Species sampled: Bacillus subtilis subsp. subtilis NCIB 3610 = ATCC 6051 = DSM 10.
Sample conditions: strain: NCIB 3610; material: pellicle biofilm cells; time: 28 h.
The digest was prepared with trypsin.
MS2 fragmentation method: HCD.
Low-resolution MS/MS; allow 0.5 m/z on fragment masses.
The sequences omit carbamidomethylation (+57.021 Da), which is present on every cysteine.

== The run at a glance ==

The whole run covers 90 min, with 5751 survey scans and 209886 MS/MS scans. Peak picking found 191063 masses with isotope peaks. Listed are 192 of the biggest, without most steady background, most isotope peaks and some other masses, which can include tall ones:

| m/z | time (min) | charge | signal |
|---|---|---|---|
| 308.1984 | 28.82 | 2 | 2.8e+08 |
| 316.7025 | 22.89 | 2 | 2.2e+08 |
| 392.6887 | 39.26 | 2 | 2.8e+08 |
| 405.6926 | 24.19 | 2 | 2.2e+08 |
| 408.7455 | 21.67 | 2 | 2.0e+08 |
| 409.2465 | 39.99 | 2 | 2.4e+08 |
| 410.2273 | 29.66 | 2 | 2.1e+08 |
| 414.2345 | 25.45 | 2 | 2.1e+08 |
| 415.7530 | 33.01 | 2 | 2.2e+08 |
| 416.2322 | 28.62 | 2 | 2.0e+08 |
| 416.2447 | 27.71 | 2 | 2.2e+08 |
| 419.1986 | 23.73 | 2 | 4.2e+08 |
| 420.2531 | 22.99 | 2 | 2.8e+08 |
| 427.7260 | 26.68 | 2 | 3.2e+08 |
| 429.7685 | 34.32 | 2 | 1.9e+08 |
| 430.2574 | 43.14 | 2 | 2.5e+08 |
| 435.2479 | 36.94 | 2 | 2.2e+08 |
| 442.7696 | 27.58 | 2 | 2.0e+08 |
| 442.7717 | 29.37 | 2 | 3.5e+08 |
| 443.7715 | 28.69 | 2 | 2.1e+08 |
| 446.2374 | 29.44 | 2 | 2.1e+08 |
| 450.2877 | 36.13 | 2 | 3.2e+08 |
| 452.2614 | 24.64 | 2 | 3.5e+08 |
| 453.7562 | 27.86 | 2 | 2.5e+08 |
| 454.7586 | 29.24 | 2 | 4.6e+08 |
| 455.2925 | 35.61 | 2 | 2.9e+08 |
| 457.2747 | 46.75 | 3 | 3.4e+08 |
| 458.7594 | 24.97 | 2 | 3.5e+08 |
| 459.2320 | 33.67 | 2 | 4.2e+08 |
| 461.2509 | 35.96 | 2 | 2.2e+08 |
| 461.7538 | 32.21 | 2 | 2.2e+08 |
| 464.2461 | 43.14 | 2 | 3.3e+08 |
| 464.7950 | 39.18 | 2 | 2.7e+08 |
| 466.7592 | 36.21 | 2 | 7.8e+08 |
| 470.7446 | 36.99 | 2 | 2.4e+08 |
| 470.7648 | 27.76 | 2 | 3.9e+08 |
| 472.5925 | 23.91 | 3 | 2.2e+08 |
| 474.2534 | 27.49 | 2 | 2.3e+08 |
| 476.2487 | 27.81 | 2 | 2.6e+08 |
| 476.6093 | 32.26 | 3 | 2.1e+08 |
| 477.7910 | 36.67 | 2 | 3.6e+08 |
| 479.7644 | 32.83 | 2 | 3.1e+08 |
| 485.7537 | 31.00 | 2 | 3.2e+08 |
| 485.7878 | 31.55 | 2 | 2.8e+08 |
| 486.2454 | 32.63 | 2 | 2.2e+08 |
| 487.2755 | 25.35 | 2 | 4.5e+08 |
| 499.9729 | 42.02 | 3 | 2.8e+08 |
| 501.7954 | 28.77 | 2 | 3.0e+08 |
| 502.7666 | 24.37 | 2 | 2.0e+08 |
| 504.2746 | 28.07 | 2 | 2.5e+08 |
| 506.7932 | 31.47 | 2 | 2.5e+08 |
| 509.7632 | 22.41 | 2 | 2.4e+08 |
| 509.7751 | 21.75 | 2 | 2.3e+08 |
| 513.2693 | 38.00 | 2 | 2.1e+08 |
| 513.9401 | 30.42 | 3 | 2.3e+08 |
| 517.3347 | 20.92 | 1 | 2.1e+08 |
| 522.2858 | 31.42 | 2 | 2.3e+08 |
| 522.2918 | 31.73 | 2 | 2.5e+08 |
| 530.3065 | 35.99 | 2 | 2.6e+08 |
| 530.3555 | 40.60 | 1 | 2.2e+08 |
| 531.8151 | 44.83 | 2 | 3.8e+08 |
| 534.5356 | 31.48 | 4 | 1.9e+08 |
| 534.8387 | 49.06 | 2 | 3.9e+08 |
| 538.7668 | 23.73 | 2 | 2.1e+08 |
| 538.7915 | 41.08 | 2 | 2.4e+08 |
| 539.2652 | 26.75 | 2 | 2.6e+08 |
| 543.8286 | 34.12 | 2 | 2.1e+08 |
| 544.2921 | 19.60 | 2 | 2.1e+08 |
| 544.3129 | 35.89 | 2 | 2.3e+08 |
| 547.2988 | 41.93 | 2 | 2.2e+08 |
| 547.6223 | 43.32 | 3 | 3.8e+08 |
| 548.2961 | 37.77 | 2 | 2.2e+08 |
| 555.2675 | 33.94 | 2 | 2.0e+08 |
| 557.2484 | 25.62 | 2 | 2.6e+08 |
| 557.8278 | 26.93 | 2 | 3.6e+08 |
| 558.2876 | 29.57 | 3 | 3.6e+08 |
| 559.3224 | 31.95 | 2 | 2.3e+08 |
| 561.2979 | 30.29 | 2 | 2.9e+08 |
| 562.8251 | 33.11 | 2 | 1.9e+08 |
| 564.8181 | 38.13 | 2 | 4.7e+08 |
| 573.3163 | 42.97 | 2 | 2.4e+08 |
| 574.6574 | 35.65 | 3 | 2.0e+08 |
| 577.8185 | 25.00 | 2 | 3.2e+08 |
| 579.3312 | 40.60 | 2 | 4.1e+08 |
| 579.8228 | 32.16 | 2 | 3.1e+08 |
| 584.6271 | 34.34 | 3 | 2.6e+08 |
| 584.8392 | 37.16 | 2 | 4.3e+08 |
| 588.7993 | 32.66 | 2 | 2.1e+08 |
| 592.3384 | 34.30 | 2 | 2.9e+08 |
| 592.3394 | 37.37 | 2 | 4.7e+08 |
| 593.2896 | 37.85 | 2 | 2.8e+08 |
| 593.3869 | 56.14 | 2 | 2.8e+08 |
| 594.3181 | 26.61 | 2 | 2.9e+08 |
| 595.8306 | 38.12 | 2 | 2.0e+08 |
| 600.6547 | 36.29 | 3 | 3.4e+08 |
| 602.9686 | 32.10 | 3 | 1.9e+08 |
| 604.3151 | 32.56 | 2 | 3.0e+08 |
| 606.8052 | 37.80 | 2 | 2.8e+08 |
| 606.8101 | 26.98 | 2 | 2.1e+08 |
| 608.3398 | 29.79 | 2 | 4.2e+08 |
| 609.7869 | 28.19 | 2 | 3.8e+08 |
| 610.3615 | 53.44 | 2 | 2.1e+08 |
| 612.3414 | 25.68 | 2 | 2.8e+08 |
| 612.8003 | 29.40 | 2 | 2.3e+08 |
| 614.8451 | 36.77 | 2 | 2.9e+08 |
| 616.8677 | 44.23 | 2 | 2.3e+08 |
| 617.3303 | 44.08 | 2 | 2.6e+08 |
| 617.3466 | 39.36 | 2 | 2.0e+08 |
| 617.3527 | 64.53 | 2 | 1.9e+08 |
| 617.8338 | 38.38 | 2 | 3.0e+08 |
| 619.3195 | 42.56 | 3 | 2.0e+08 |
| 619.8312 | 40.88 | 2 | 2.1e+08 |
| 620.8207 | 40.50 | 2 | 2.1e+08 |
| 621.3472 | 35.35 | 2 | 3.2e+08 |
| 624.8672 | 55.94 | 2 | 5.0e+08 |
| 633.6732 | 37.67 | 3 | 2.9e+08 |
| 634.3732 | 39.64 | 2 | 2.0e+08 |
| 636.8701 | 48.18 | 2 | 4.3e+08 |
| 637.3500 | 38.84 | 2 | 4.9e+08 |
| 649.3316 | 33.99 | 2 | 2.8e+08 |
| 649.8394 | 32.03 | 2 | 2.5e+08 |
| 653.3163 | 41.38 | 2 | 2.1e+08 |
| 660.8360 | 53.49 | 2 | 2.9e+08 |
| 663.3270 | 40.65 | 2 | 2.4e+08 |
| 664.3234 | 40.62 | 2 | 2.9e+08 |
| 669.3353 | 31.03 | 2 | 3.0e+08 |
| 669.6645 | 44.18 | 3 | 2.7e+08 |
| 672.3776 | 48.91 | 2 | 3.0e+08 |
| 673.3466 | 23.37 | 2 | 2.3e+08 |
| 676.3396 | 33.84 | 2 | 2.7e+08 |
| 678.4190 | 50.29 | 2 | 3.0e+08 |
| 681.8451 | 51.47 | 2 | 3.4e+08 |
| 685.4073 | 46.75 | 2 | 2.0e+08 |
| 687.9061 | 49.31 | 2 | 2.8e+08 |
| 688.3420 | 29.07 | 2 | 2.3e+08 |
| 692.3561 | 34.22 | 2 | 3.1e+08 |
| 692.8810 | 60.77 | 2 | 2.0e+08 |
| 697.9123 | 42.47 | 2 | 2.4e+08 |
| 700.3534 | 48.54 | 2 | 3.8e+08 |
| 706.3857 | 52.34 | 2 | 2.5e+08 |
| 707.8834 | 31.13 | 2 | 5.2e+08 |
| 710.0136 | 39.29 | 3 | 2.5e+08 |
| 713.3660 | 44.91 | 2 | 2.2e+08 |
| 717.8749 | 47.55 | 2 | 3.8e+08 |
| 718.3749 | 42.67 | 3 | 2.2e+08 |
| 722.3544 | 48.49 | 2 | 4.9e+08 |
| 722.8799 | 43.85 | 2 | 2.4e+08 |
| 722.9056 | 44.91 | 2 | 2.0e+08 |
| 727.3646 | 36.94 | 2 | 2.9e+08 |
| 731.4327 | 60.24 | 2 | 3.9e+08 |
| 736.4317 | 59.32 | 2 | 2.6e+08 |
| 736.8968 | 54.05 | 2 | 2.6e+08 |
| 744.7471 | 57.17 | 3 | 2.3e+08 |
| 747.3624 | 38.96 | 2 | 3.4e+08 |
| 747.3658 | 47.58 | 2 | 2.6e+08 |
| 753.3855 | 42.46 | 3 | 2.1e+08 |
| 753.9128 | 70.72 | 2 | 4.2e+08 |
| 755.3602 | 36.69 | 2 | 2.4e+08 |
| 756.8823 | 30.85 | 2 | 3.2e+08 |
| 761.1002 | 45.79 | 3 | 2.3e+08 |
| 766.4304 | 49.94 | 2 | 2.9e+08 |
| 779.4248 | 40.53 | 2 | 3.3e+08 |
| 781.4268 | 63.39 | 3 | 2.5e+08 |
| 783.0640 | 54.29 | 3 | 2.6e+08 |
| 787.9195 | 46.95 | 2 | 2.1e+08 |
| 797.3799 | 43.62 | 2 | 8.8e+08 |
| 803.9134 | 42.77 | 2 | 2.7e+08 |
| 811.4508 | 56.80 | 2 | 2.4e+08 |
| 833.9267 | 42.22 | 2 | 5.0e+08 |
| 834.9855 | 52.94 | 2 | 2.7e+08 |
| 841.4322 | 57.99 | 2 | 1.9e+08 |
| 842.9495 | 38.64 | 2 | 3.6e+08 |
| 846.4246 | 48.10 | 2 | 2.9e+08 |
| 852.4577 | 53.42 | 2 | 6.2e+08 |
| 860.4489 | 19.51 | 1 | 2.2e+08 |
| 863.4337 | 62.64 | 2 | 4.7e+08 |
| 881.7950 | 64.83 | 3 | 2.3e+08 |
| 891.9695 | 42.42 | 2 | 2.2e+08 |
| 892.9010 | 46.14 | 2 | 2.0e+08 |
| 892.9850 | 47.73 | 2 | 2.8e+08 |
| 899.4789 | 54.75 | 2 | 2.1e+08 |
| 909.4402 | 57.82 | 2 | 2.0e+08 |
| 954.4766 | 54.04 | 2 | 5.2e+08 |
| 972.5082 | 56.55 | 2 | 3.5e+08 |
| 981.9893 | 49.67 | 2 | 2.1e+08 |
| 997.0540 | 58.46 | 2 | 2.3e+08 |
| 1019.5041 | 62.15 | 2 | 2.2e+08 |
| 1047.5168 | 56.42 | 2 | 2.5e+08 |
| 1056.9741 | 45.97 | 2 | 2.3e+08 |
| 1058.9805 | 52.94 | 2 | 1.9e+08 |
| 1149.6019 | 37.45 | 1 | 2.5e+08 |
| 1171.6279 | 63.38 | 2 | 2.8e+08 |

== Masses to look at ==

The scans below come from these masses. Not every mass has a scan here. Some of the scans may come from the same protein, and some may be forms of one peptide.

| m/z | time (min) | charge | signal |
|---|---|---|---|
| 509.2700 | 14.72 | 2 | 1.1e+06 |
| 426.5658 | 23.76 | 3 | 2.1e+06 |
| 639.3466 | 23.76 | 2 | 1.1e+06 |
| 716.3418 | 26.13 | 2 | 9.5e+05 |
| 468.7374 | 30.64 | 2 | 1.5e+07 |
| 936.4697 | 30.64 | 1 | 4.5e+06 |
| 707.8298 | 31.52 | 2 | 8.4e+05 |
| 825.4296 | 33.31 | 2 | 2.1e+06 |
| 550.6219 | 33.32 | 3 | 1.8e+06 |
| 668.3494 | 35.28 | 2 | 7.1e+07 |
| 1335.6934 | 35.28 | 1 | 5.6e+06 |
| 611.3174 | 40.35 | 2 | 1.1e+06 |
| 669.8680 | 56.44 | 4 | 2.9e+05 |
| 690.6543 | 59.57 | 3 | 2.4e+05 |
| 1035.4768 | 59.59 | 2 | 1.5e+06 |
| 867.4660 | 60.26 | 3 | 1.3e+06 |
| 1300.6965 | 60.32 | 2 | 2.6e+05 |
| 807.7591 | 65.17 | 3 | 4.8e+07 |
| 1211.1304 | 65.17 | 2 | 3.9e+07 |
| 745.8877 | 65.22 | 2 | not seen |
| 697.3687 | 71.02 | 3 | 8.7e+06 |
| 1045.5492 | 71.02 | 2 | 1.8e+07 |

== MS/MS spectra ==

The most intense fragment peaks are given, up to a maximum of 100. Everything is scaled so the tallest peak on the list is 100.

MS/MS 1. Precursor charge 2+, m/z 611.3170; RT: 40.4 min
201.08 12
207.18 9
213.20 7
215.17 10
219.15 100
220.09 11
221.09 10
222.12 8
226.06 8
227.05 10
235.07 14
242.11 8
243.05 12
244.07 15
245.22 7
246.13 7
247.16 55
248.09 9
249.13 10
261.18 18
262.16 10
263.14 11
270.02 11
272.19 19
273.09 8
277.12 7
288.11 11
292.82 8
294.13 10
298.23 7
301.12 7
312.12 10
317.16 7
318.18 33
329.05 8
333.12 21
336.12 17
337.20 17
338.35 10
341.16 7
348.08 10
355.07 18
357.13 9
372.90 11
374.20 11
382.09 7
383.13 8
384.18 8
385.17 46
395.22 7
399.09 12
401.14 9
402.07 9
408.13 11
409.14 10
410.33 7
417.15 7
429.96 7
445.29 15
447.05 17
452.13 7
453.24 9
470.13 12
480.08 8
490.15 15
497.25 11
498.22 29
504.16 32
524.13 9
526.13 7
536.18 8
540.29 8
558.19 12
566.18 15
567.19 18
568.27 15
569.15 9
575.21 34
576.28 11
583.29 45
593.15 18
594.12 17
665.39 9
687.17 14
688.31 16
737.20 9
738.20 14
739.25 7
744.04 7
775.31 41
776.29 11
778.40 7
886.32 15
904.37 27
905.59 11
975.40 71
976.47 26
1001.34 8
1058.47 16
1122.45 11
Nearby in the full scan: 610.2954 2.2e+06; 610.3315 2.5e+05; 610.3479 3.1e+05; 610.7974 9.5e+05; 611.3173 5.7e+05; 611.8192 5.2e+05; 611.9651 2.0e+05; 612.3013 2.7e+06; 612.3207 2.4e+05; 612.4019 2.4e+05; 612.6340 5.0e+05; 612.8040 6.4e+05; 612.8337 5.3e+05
Potential peptides:
#1 VFAESLAGNWK (confidence 99%)
Explained peaks:
- a2+, 219.15
- b2+, 247.16
- y5++, 288.11
- b3-NH3+, 301.12
- b3+, 318.18
- y2+, 333.12
- b4+ or y3+, 447.05
- y4+, 504.16
- y5-NH3+, 558.19
- y5+, 575.21
- y5+ 13C, 576.28
- y6+, 688.31
- y7+, 775.31
- y7+ 13C, 776.29
- y8-H2O+, 886.32
- y8+, 904.37
- y9+, 975.40
- y9+ 13C, 976.47
- y10+, 1122.45

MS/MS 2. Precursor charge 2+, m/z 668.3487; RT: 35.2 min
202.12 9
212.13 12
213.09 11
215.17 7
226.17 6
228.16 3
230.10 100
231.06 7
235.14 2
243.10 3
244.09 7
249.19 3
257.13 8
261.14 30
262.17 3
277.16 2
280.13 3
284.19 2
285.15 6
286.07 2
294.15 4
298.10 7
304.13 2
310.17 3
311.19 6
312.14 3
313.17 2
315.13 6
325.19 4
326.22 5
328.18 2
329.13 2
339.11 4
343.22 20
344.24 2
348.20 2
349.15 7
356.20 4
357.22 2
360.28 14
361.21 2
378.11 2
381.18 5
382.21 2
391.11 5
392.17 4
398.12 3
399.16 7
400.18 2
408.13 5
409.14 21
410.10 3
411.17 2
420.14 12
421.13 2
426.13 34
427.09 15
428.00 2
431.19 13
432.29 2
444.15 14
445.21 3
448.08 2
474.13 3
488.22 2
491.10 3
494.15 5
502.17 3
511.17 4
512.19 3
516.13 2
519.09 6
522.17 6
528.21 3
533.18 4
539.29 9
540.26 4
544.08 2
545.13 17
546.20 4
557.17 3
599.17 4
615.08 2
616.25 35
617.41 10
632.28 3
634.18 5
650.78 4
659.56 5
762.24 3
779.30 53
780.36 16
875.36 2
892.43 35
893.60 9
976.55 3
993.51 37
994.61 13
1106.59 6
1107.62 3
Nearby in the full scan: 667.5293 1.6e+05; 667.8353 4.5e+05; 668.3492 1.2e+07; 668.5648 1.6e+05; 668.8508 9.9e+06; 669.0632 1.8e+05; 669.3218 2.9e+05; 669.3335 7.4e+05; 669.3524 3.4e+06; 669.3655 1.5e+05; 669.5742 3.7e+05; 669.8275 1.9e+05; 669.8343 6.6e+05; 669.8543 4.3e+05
Potential peptides:
#1 DNLTLYANAVNK (confidence 99%)
Explained peaks:
- a2+, 202.12
- b2-H2O+, 212.13
- b2+, 230.10
- y2-H2O+, 243.10
- y2-NH3+, 244.09
- y2+, 261.14
- a3+, 315.13
- b3-H2O+, 325.19
- b3+ or y3-NH3+, 343.22
- y3+, 360.28
- y3+ 13C, 361.21
- b4-H2O+, 426.13
- y4+, 431.19
- y4+ 13C, 432.29
- b4+, 444.15
- b4+ 13C, 445.21
- y5-NH3+, 528.21
- b5-H2O+, 539.29
- y5+, 545.13
- y5+ 13C, 546.20
- b5+, 557.17
- y6+, 616.25
- y6+ 13C, 617.41
- y7+, 779.30
- y7+ 13C, 780.36
- y8+, 892.43
- y8+ 13C, 893.60
- y9+, 993.51
- y9+ 13C, 994.61
- y10+, 1106.59
- y10+ 13C, 1107.62

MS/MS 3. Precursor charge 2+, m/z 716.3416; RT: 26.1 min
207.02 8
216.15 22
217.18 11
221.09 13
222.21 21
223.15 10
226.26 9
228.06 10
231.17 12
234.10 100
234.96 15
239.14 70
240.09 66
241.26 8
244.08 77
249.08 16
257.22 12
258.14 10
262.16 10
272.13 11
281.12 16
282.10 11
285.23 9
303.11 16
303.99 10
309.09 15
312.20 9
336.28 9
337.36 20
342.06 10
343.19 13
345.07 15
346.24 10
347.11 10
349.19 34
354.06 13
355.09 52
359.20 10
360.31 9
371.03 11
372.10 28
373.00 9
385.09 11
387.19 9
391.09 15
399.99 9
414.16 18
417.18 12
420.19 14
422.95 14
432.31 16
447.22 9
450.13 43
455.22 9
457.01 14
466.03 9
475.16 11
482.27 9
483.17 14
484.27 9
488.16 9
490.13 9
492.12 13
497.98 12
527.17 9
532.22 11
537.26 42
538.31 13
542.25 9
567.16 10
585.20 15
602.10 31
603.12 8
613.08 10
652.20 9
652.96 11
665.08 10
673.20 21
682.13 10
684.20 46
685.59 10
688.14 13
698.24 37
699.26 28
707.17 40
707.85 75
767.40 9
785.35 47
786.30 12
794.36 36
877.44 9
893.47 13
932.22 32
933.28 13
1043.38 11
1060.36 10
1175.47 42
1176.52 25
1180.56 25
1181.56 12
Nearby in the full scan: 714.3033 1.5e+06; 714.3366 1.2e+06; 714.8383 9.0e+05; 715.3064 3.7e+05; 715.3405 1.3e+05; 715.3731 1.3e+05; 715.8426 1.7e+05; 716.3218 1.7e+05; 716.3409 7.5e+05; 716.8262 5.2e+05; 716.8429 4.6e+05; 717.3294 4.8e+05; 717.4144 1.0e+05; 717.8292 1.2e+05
Potential peptides:
#1 QKDQFTFSTDSK (confidence 99%)
Explained peaks:
- y2+, 234.10
- b2-H2O+, 239.14
- b2+, 257.22
- y3+, 349.19
- b3-H2O+, 354.06
- b3-NH3+, 355.09
- b3+, 372.10
- b3+ 13C, 373.00
- y4+, 450.13
- b4-H2O+, 482.27
- b4-NH3+, 483.17
- y5+, 537.26
- y5+ 13C, 538.31
- y6+, 684.20
- precursor-H2O++, 707.17
- y7+, 785.35
- y7+ 13C, 786.30
- y8+, 932.22
- y8+ 13C, 933.28
- y9-NH3+, 1043.38
- y9+, 1060.36
- y10+, 1175.47
- y10+ 13C, 1176.52

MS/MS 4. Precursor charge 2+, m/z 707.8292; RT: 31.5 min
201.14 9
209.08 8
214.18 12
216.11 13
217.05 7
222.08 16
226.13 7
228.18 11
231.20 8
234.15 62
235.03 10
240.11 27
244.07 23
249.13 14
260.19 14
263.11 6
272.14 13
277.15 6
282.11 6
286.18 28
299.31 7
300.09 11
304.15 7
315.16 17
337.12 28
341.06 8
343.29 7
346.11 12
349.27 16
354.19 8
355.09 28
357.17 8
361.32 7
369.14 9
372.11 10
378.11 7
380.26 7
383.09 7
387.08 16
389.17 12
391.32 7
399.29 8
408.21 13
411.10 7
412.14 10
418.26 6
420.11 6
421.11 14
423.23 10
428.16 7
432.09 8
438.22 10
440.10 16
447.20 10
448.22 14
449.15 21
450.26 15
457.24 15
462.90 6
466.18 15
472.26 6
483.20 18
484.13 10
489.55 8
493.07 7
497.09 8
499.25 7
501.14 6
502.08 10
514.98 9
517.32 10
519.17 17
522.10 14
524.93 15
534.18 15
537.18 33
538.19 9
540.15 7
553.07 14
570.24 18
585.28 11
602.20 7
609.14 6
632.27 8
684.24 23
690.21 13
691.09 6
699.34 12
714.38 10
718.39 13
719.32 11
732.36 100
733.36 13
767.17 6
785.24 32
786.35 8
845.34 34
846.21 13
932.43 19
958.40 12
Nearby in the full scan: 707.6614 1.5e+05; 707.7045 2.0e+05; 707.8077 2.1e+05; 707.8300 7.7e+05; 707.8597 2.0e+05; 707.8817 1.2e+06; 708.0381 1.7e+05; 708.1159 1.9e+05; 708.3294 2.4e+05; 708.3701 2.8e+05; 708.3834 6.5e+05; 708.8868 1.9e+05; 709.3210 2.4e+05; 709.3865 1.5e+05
Relative to scan 3, the neutral mass is about 17.02 Da lighter. Shared peaks include scan 3's y2+, y3+, y5+, y6+, y7+ and y8+. Shifted by that mass: scan 3's b2+ to 240.11, b3+ to 355.09.
Potential peptides:
#1 (-17.03)-QKDQFTFSTDSK (confidence 99%)
Explained peaks:
- y2-H2O+, 216.11
- b2-H2O+, 222.08
- y2+, 234.15
- b2+, 240.11
- b3-H2O+, 337.12
- y3+, 349.27
- b3+, 355.09
- b4-NH3+, 466.18
- b4+, 483.20
- y5-H2O+, 519.17
- y5+, 537.18
- y5+ 13C, 538.19
- a5+, 602.20
- y6+, 684.24
- y7+, 785.24
- y7+ 13C, 786.35
- y8+, 932.43

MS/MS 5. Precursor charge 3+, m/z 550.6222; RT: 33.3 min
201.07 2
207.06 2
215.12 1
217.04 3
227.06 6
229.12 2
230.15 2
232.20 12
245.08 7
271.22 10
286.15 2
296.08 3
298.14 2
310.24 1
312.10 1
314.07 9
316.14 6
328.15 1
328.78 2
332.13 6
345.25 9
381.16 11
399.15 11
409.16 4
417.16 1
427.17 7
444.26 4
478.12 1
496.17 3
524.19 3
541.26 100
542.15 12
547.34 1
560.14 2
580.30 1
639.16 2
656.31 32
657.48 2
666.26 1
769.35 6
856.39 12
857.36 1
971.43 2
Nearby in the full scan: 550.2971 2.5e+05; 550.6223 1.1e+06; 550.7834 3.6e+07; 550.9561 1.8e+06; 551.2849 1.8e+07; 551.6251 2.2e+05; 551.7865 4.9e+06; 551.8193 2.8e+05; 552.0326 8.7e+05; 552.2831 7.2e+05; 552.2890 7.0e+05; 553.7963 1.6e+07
Potential peptides:
#1 DNLTLYANAVNKADK (confidence 60%)
Explained peaks:
- b2+, 230.15
- y2-NH3+, 245.08
- y3-NH3+, 316.14
- b4-NH3+, 427.17
- y6-H2O+, 656.31
- y6-H2O+ 13C, 657.48

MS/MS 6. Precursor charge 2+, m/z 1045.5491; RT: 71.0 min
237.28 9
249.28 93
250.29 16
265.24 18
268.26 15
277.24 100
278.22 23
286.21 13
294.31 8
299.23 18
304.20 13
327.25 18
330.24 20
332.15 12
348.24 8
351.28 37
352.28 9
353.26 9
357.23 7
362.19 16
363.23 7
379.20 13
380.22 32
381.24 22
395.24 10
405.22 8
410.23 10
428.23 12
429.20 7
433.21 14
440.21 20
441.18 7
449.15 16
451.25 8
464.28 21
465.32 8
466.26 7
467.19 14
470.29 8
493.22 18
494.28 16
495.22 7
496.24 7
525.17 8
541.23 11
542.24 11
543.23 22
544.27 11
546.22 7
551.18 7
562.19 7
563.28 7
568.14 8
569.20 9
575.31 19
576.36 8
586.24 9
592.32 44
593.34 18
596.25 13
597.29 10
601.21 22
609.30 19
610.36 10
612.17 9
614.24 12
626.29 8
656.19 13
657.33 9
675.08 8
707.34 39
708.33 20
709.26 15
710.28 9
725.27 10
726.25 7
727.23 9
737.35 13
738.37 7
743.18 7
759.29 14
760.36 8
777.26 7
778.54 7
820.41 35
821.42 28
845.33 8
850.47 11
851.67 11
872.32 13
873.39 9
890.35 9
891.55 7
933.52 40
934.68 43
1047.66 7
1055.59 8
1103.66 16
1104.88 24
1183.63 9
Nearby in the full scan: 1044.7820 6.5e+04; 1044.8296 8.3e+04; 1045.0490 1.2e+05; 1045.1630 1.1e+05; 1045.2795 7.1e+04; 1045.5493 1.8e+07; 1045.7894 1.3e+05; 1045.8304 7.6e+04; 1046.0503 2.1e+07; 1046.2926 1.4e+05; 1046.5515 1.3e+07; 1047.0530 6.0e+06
Potential peptides:
#1 IYYTDSFPGIILDQLGFK (confidence 99%)
Explained peaks:
- a2+, 249.28
- b2+, 277.24
- y2+, 294.31
- y3+, 351.28
- y3+ 13C, 352.28
- b3+, 440.21
- b3+ 13C, 441.18
- y4+, 464.28
- y4+ 13C, 465.32
- b4+, 541.23
- y5-NH3+, 575.31
- y5-NH3+ 13C, 576.36
- y5+, 592.32
- y5+ 13C, 593.34
- b5+, 656.19
- y6+, 707.34
- y6+ 13C, 708.33
- b6-H2O+, 725.27
- b6+, 743.18
- y7+, 820.41
- b7-H2O+, 872.32
- b7+, 890.35
- y8+, 933.52
- y10+, 1103.66
- y11-NH3+, 1183.63

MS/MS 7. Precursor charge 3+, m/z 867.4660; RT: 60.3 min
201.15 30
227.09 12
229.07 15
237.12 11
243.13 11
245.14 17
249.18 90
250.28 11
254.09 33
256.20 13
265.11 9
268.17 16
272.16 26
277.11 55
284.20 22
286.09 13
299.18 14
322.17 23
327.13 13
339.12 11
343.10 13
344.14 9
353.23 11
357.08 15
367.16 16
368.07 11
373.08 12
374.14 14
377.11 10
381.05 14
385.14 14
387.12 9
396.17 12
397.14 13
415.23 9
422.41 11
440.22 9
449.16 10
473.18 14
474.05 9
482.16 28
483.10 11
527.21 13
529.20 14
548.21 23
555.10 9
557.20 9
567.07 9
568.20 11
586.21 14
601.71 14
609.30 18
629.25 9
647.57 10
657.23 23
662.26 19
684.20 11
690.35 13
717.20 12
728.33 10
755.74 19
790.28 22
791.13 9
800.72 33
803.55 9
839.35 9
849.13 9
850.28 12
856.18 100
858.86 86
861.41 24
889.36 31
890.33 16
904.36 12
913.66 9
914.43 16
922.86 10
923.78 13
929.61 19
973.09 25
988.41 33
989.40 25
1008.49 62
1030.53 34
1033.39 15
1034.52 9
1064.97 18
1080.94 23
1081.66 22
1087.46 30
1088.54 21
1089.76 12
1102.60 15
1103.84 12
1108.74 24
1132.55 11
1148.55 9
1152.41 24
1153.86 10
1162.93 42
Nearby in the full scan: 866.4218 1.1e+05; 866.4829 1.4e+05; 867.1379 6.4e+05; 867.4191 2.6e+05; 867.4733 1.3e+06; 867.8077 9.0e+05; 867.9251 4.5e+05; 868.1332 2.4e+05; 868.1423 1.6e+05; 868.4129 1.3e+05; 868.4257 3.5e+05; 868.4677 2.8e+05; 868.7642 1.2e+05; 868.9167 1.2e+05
Relative to scan 6, this peptide measures about 510.29 Da heavier. The peaks in common include that scan's b2+ and b3+. Moved by the same mass: that scan's y3+ to 861.41 (y7+ here), y5+ to 1102.60 (y9+ here).
Potential peptides:
#1 IYYTDSFPGIILDQLGFKRPEK (confidence 99%)
Explained peaks:
- a2+, 249.18
- b2+, 277.11
- y3+, 373.08
- b3+, 440.22
- y4+, 529.20
- y5+, 657.23
- y15++, 856.18
- y7+, 861.41
- y16++, 929.61
- y18++, 1030.53
- y19++, 1080.94
- y9+, 1102.60
- y20++ or b20++, 1162.93

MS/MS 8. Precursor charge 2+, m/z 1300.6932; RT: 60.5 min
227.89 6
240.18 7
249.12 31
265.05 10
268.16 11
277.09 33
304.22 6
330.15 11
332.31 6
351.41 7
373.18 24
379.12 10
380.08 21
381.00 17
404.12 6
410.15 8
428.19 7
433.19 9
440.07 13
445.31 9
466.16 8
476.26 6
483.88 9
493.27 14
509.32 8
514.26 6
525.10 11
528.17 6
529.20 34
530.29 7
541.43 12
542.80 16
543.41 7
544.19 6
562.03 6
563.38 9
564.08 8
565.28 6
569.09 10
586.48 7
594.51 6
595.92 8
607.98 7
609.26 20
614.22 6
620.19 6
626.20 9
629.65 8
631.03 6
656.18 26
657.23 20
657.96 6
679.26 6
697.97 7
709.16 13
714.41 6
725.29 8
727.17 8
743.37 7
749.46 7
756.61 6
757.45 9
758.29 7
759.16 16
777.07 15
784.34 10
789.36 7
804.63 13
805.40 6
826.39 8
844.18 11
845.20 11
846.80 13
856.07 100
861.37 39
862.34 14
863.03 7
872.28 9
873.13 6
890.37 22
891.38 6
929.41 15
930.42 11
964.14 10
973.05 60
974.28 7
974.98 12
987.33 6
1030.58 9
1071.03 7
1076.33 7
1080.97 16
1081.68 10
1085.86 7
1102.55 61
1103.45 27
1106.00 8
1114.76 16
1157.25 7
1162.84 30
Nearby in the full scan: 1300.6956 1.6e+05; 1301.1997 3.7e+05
Same neutral mass as scan 7, in a different charge state and at about the same time. Recurring here: scan 7's y3+, y4+, y7+, y9+, y15++, y16++, y18++ and y19++.
Potential peptides:
#1 IYYTDSFPGIILDQLGFKRPEK (confidence 99%)
Explained peaks:
- a2+, 249.12
- b2+, 277.09
- y3+, 373.18
- b3+, 440.07
- y4+, 529.20
- y4+ 13C, 530.29
- b5+, 656.18
- b6-H2O+, 725.29
- b6+, 743.37
- y15++, 856.07
- y7+, 861.37
- b7-H2O+, 872.28
- b7+, 890.37
- b7+ 13C, 891.38
- y16++, 929.41
- y17++, 973.05
- b8+, 987.33
- y18++, 1030.58
- y19++, 1080.97
- y9+, 1102.55
- y9+ 13C, 1103.45
- y20++ or b20++, 1162.84

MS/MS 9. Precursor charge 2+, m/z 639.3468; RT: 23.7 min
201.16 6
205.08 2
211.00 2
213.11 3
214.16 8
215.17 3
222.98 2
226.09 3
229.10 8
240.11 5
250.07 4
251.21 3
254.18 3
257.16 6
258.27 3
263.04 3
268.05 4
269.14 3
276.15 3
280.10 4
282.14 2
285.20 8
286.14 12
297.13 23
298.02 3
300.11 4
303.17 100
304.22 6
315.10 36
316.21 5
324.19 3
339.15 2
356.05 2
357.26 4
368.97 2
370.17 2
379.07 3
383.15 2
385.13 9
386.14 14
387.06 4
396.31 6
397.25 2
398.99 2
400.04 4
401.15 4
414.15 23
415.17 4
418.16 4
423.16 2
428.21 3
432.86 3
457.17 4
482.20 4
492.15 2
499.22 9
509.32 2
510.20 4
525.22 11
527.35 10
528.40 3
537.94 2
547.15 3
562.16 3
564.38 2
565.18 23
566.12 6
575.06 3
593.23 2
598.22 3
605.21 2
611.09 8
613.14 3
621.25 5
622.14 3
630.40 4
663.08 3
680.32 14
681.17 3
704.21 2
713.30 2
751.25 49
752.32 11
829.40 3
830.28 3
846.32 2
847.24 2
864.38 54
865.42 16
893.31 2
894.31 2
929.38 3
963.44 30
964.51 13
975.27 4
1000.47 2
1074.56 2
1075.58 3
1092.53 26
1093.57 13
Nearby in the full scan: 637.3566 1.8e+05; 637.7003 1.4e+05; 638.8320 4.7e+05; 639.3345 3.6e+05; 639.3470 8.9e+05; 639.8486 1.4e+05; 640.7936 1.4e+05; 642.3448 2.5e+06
Potential peptides:
#1 GKEVIADFDKR (confidence 99%)
Explained peaks:
- y2-NH3+, 286.14
- b3-H2O+, 297.13
- y2+, 303.17
- b3+, 315.10
- a4+, 386.14
- y3-NH3+, 401.15
- b4+, 414.15
- b4+ 13C, 415.17
- y3+, 418.16
- a5+, 499.22
- b5-H2O+, 509.32
- b5-NH3+, 510.20
- b5+, 527.35
- b5+ 13C, 528.40
- y4+, 565.18
- y4+ 13C, 566.12
- b6+, 598.22
- y5+, 680.32
- y5+ 13C, 681.17
- b7+, 713.30
- y6+, 751.25
- y6+ 13C, 752.32
- y7+, 864.38
- y7+ 13C, 865.42
- y8+, 963.44
- y8+ 13C, 964.51
- y9-H2O+, 1074.56
- y9+, 1092.53
- y9+ 13C, 1093.57

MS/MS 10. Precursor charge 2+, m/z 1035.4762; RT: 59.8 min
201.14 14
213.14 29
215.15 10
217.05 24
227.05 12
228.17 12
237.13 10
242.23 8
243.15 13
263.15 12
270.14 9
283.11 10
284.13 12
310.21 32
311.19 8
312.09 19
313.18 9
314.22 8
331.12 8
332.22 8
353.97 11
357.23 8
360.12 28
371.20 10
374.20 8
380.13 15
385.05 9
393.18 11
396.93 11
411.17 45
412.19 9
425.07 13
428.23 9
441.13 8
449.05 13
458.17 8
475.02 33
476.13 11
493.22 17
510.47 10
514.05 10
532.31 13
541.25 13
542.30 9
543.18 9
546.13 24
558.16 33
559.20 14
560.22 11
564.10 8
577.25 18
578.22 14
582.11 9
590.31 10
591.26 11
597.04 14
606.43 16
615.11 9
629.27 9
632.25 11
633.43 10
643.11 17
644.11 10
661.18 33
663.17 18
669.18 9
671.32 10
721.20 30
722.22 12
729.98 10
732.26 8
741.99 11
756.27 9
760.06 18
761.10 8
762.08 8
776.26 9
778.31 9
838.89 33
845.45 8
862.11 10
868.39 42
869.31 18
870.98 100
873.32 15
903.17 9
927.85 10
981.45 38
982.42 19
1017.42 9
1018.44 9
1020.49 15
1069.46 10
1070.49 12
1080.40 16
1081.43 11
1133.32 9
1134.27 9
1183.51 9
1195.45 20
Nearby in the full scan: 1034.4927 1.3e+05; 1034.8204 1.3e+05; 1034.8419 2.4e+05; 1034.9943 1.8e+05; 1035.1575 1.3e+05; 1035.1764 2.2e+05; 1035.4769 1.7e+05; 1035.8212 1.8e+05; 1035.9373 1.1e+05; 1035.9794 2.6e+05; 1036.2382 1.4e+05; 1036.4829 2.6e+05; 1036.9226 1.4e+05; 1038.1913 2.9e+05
Potential peptides:
#1 ESIPDM(+15.99)DADVLFYFTYK (confidence 99%)
Explained peaks:
- b2+, 217.05
- y2+, 310.21
- b3-H2O+, 312.09
- y3-H2O+, 393.18
- y3+, 411.17
- y3+ 13C, 412.19
- y4+, 558.16
- y4+ 13C, 559.20
- a6+, 661.18
- b6-H2O+, 671.32
- y5+, 721.20
- y5+ 13C, 722.22
- a7+, 776.26
- y6+, 868.39
- y6+ 13C, 869.31
- y14++, 870.98
- y7+, 981.45
- y7+ 13C, 982.42
- y8+, 1080.40
- y8+ 13C, 1081.43
- y9+, 1195.45

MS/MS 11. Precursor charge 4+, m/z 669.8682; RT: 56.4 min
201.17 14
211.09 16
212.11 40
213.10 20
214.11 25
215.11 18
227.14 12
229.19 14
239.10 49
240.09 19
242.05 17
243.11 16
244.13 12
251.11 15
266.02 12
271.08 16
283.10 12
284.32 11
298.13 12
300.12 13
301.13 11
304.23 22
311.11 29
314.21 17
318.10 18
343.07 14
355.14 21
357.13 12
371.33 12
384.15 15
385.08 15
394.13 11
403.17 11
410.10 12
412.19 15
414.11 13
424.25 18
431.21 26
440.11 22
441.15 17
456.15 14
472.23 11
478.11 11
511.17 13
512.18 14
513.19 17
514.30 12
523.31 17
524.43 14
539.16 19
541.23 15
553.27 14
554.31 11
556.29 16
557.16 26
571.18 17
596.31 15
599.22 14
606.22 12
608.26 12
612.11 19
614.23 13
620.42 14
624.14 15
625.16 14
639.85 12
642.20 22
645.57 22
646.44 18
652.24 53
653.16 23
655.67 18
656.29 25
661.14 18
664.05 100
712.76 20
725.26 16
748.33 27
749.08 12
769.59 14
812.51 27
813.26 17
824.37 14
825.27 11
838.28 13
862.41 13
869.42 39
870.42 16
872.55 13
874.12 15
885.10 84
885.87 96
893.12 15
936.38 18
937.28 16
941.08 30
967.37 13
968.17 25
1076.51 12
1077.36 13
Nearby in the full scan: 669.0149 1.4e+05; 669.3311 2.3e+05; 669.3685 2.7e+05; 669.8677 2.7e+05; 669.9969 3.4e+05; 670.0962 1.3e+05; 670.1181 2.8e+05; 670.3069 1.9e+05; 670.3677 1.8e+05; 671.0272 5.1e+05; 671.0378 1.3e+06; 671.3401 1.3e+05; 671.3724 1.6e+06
Potential peptides:
#1 NVGLETEPNVEAIAELKPDLIIGNK (confidence 99%)
Explained peaks:
- b2+, 214.11
- b3+, 271.08
- y3+, 318.10
- b4+, 384.15
- y4+, 431.21
- b5+, 513.19
- b6-H2O+, 596.31
- b6+, 614.23
- y8+, 869.42
- y8+ 13C, 870.42

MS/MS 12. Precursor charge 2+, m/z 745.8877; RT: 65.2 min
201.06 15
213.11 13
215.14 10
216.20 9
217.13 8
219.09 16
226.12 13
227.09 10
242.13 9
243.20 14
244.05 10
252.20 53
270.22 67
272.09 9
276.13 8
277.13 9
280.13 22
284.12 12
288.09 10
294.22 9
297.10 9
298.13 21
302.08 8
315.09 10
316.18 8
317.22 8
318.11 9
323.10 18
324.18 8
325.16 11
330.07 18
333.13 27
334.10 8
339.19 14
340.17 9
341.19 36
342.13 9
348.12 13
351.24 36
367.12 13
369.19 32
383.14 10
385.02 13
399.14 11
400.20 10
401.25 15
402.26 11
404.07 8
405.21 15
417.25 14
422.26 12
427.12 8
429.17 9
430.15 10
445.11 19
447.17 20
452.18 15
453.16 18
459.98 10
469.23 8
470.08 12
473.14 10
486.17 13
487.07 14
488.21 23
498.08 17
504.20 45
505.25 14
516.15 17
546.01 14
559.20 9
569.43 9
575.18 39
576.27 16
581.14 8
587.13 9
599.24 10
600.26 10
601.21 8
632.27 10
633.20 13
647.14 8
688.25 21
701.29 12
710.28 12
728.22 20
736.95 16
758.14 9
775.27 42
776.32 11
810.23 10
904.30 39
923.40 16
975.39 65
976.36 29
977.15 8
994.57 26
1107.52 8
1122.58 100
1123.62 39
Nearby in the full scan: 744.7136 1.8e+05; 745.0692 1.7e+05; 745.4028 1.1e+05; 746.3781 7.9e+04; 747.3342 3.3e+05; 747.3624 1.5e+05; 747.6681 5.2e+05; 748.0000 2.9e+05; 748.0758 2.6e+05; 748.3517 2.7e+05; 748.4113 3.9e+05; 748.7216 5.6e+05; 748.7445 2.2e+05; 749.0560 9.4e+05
Compared with scan 1, the neutral mass is about 269.14 Da heavier. Recurring here: that scan's y2+, y4+, y5+, y6+, y7+, y8+, y9+ and y10+. Moved by the same mass: that scan's b2+ to 516.15 (b5+ here).
Potential peptides:
#1 APTVFAESLAGNWK (confidence 99%)
Explained peaks:
- a3+, 242.13
- b3+, 270.22
- y2-H2O+, 315.09
- y2+, 333.13
- a4+, 341.19
- b4+, 369.19
- y3-H2O+, 429.17
- y3-NH3+, 430.15
- y3+, 447.17
- y4-H2O+, 486.17
- a5+ or y9++, 488.21
- y4+, 504.20
- y4+ 13C, 505.25
- b5+, 516.15
- y5+, 575.18
- y5+ 13C, 576.27
- y6+, 688.25
- precursor-H2O++, 736.95
- y7+, 775.27
- y7+ 13C, 776.32
- y8+, 904.30
- y9+, 975.39
- y9+ 13C, 976.36
- y10+, 1122.58
- y10+ 13C, 1123.62

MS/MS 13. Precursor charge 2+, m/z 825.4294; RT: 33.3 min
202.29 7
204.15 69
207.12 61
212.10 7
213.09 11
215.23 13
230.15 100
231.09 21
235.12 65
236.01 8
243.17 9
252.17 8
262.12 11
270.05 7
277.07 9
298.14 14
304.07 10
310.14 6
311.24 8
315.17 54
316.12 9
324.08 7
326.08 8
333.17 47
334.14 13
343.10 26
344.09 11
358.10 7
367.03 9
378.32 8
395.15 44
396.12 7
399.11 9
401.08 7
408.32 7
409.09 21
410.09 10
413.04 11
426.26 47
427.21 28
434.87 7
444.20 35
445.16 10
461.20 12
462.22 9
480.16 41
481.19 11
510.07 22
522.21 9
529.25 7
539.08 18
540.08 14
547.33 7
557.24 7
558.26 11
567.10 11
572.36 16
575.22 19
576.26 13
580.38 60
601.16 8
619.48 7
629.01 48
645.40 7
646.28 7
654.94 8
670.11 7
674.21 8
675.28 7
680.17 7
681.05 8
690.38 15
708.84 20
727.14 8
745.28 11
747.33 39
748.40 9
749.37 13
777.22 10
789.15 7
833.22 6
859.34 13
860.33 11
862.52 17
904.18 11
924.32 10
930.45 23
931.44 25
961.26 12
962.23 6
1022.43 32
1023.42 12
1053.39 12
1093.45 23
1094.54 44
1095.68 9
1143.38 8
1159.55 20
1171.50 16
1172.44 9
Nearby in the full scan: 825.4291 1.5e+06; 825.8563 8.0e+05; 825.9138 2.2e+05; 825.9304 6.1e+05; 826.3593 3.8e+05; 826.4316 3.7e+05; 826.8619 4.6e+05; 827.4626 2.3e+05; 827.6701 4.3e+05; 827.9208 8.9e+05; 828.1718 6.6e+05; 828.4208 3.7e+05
Relative to scan 2, the neutral mass is about 314.16 Da heavier. The peaks in common include scan 2's b2+ and b4+. Moved by the same mass: that scan's y2+ to 575.22 (y5+ here), y3+ to 674.21 (y6+ here), y4+ to 745.28 (y7+ here), y5+ to 859.34 (y8+ here), y6+ to 930.45 (y9+ here).
Potential peptides:
#1 DNLTLYANAVNKADK (confidence 99%)
Explained peaks:
- b2-H2O+, 212.10
- b2-NH3+, 213.09
- b2+, 230.15
- y2+, 262.12
- a3+, 315.17
- b3-NH3+, 326.08
- y3+, 333.17
- b3+, 343.10
- b4-H2O+, 426.26
- b4+, 444.20
- b4+ 13C, 445.16
- y4+, 461.20
- a5+, 529.25
- y10++, 547.33
- y5-NH3+, 558.26
- y5+, 575.22
- y6+, 674.21
- y7+, 745.28
- y8+, 859.34
- y9+, 930.45
- y10+, 1093.45
- b11-H2O+, 1171.50
- b11-H2O+ 13C, 1172.44

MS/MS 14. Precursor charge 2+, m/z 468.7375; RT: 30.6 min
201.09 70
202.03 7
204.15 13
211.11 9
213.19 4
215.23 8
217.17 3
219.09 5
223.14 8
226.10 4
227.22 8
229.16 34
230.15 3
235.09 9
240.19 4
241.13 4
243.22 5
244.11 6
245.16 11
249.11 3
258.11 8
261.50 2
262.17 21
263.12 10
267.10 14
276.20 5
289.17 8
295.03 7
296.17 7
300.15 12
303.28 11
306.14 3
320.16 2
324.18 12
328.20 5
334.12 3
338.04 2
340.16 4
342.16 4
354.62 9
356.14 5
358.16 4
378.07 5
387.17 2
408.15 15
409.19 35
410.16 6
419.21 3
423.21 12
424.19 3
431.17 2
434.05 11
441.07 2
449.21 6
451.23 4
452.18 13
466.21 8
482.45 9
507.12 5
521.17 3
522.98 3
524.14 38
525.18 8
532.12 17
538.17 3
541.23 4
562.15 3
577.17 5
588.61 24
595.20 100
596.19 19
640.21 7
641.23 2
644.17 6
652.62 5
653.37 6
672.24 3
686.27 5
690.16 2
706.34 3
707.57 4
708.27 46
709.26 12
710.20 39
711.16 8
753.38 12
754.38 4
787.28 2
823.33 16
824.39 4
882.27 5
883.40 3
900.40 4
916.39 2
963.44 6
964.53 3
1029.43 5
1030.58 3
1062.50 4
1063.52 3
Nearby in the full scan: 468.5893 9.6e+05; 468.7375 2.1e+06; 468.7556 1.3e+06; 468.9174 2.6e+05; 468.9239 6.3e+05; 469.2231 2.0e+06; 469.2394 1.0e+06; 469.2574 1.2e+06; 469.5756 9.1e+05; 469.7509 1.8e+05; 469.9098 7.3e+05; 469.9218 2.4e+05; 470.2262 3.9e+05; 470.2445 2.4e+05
Potential peptides:
#1 EVIADFDK (confidence 99%)
Explained peaks:
- a2+, 201.09
- b2-H2O+, 211.11
- b2+, 229.16
- y2-H2O+, 244.11
- y2-NH3+, 245.16
- y2+, 262.17
- b3-H2O+, 324.18
- b3+, 342.16
- y6++, 354.62
- y3+, 409.19
- y3+ 13C, 410.16
- y4+, 524.14
- y4+ 13C, 525.18
- y5-H2O+, 577.17
- y5+, 595.20
- y5+ 13C, 596.19
- y6+, 708.27
- y6+ 13C, 709.26

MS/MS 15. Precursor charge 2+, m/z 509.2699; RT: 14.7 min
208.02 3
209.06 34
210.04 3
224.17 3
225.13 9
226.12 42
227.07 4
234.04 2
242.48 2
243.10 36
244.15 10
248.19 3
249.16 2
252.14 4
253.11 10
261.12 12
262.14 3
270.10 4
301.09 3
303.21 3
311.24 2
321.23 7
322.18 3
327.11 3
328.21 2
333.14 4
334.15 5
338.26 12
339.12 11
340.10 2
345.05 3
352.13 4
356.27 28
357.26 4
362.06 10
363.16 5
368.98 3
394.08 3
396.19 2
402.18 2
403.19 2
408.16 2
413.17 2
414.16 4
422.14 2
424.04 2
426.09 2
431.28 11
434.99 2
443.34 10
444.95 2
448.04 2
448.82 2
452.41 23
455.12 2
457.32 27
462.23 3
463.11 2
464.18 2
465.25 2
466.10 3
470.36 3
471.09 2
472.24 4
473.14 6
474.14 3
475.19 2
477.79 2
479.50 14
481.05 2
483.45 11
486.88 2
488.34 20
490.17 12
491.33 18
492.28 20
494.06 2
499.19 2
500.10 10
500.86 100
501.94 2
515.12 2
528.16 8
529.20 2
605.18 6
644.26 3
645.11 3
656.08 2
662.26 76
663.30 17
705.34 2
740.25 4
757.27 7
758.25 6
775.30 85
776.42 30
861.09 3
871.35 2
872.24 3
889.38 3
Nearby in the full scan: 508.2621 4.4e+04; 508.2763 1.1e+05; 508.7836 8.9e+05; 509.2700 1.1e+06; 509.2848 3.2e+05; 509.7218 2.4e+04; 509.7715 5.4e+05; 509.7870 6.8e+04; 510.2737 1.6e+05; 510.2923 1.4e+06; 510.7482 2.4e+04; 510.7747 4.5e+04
Potential peptides:
#1 NKLGDQTNK (confidence 99%)
Explained peaks:
- b2-H2O+, 225.13
- b2-NH3+, 226.12
- b2+, 243.10
- y2+, 261.12
- b3-H2O+, 338.26
- b3+, 356.27
- b3+ 13C, 357.26
- y3+, 362.06
- b4+, 413.17
- y8-H2O++, 443.34
- y8++, 452.41
- y4-H2O+, 472.24
- y4+, 490.17
- precursor-H2O++, 500.10
- b5+, 528.16
- b5+ 13C, 529.20
- y5+, 605.18
- y6-H2O+, 644.26
- y6+, 662.26
- y6+ 13C, 663.30
- y7+, 775.30
- y7+ 13C, 776.42
- b8+, 871.35

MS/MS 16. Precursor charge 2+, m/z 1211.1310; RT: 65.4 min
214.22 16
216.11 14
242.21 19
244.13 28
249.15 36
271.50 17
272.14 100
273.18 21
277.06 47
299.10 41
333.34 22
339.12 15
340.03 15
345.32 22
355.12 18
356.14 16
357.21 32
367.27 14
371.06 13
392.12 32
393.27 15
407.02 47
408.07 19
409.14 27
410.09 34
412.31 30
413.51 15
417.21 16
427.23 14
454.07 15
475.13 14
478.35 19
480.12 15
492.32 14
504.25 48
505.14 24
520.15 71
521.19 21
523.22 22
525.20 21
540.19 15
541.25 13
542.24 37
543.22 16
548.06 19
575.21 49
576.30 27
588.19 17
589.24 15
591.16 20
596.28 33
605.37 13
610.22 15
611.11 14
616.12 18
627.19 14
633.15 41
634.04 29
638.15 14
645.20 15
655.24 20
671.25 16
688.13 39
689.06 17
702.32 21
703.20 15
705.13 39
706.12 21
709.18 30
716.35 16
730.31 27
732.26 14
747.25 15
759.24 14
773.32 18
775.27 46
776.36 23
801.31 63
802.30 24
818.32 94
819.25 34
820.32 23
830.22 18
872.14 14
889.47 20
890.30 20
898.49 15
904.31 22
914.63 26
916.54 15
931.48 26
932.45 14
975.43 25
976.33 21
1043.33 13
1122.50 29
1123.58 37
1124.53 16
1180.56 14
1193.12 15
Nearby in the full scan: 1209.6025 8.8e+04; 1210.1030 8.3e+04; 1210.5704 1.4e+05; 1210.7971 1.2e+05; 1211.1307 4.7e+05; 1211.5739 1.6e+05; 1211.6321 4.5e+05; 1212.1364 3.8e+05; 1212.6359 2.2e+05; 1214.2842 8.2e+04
Against scan 12, this peptide measures about 930.49 Da heavier. Recurring here: scan 12's y4+, y5+, y7+, y8+, y9+ and y10+.
Potential peptides:
#1 IYDQLNAIAPTVFAESLAGNWK (confidence 99%)
Explained peaks:
- a2+, 249.15
- b2+, 277.06
- b3+, 392.12
- y4+, 504.25
- b4+, 520.15
- b4+ 13C, 521.19
- y5+, 575.21
- b5+, 633.15
- y6-NH3+, 671.25
- b6-NH3+, 730.31
- b6+, 747.25
- y7+, 775.27
- y7+ 13C, 776.36
- b7-NH3+, 801.31
- b7-NH3+ 13C, 802.30
- b7+, 818.32
- b7+ 13C, 819.25
- y8+, 904.31
- b8+, 931.48
- b8+ 13C, 932.45
- y9+, 975.43
- y10+, 1122.50

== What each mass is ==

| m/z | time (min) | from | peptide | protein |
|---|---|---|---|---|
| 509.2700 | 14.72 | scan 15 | NKLGDQTNK | yfiY |
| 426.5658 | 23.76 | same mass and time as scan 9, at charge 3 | GKEVIADFDKR | yfiY |
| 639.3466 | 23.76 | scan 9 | GKEVIADFDKR | yfiY |
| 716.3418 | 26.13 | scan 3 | QKDQFTFSTDSK | yfiY |
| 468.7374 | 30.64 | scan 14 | EVIADFDK | yfiY |
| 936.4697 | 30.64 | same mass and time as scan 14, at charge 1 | EVIADFDK | yfiY |
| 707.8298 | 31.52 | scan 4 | (-17.03)-QKDQFTFSTDSK | yfiY |
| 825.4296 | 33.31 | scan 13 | DNLTLYANAVNKADK | yfiY |
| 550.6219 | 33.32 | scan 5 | DNLTLYANAVNKADK (uncertain) | yfiY, if the peptide is right |
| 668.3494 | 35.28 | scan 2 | DNLTLYANAVNK | yfiY |
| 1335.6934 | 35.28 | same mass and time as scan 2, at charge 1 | DNLTLYANAVNK | yfiY |
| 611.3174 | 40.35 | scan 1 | VFAESLAGNWK | yfiY |
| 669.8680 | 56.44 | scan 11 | NVGLETEPNVEAIAELKPDLIIGNK | yfiY |
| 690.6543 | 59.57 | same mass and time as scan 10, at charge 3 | ESIPDM(+15.99)DADVLFYFTYK | yfiY |
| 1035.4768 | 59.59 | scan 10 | ESIPDM(+15.99)DADVLFYFTYK | yfiY |
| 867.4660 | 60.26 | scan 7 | IYYTDSFPGIILDQLGFKRPEK | yfiY |
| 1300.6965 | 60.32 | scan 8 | IYYTDSFPGIILDQLGFKRPEK | yfiY |
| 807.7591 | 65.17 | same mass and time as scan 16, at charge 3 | IYDQLNAIAPTVFAESLAGNWK | yfiY |
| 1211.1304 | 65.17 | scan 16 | IYDQLNAIAPTVFAESLAGNWK | yfiY |
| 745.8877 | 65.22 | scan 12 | APTVFAESLAGNWK | yfiY |
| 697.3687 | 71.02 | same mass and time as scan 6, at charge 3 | IYYTDSFPGIILDQLGFK | yfiY |
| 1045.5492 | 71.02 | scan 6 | IYYTDSFPGIILDQLGFK | yfiY |

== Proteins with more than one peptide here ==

- Scans 1, 2, 3, 4, 6, 7, 8, 9, 10, 11, 12, 13, 14, 15 and 16: 13 peptides of Probable siderophore-binding lipoprotein YfiY (yfiY, O31567). These scans cover residues 100-124, 130-177, 183-191, 205-226 and 234-262 of its 325 residues. Scan 5 may belong here too.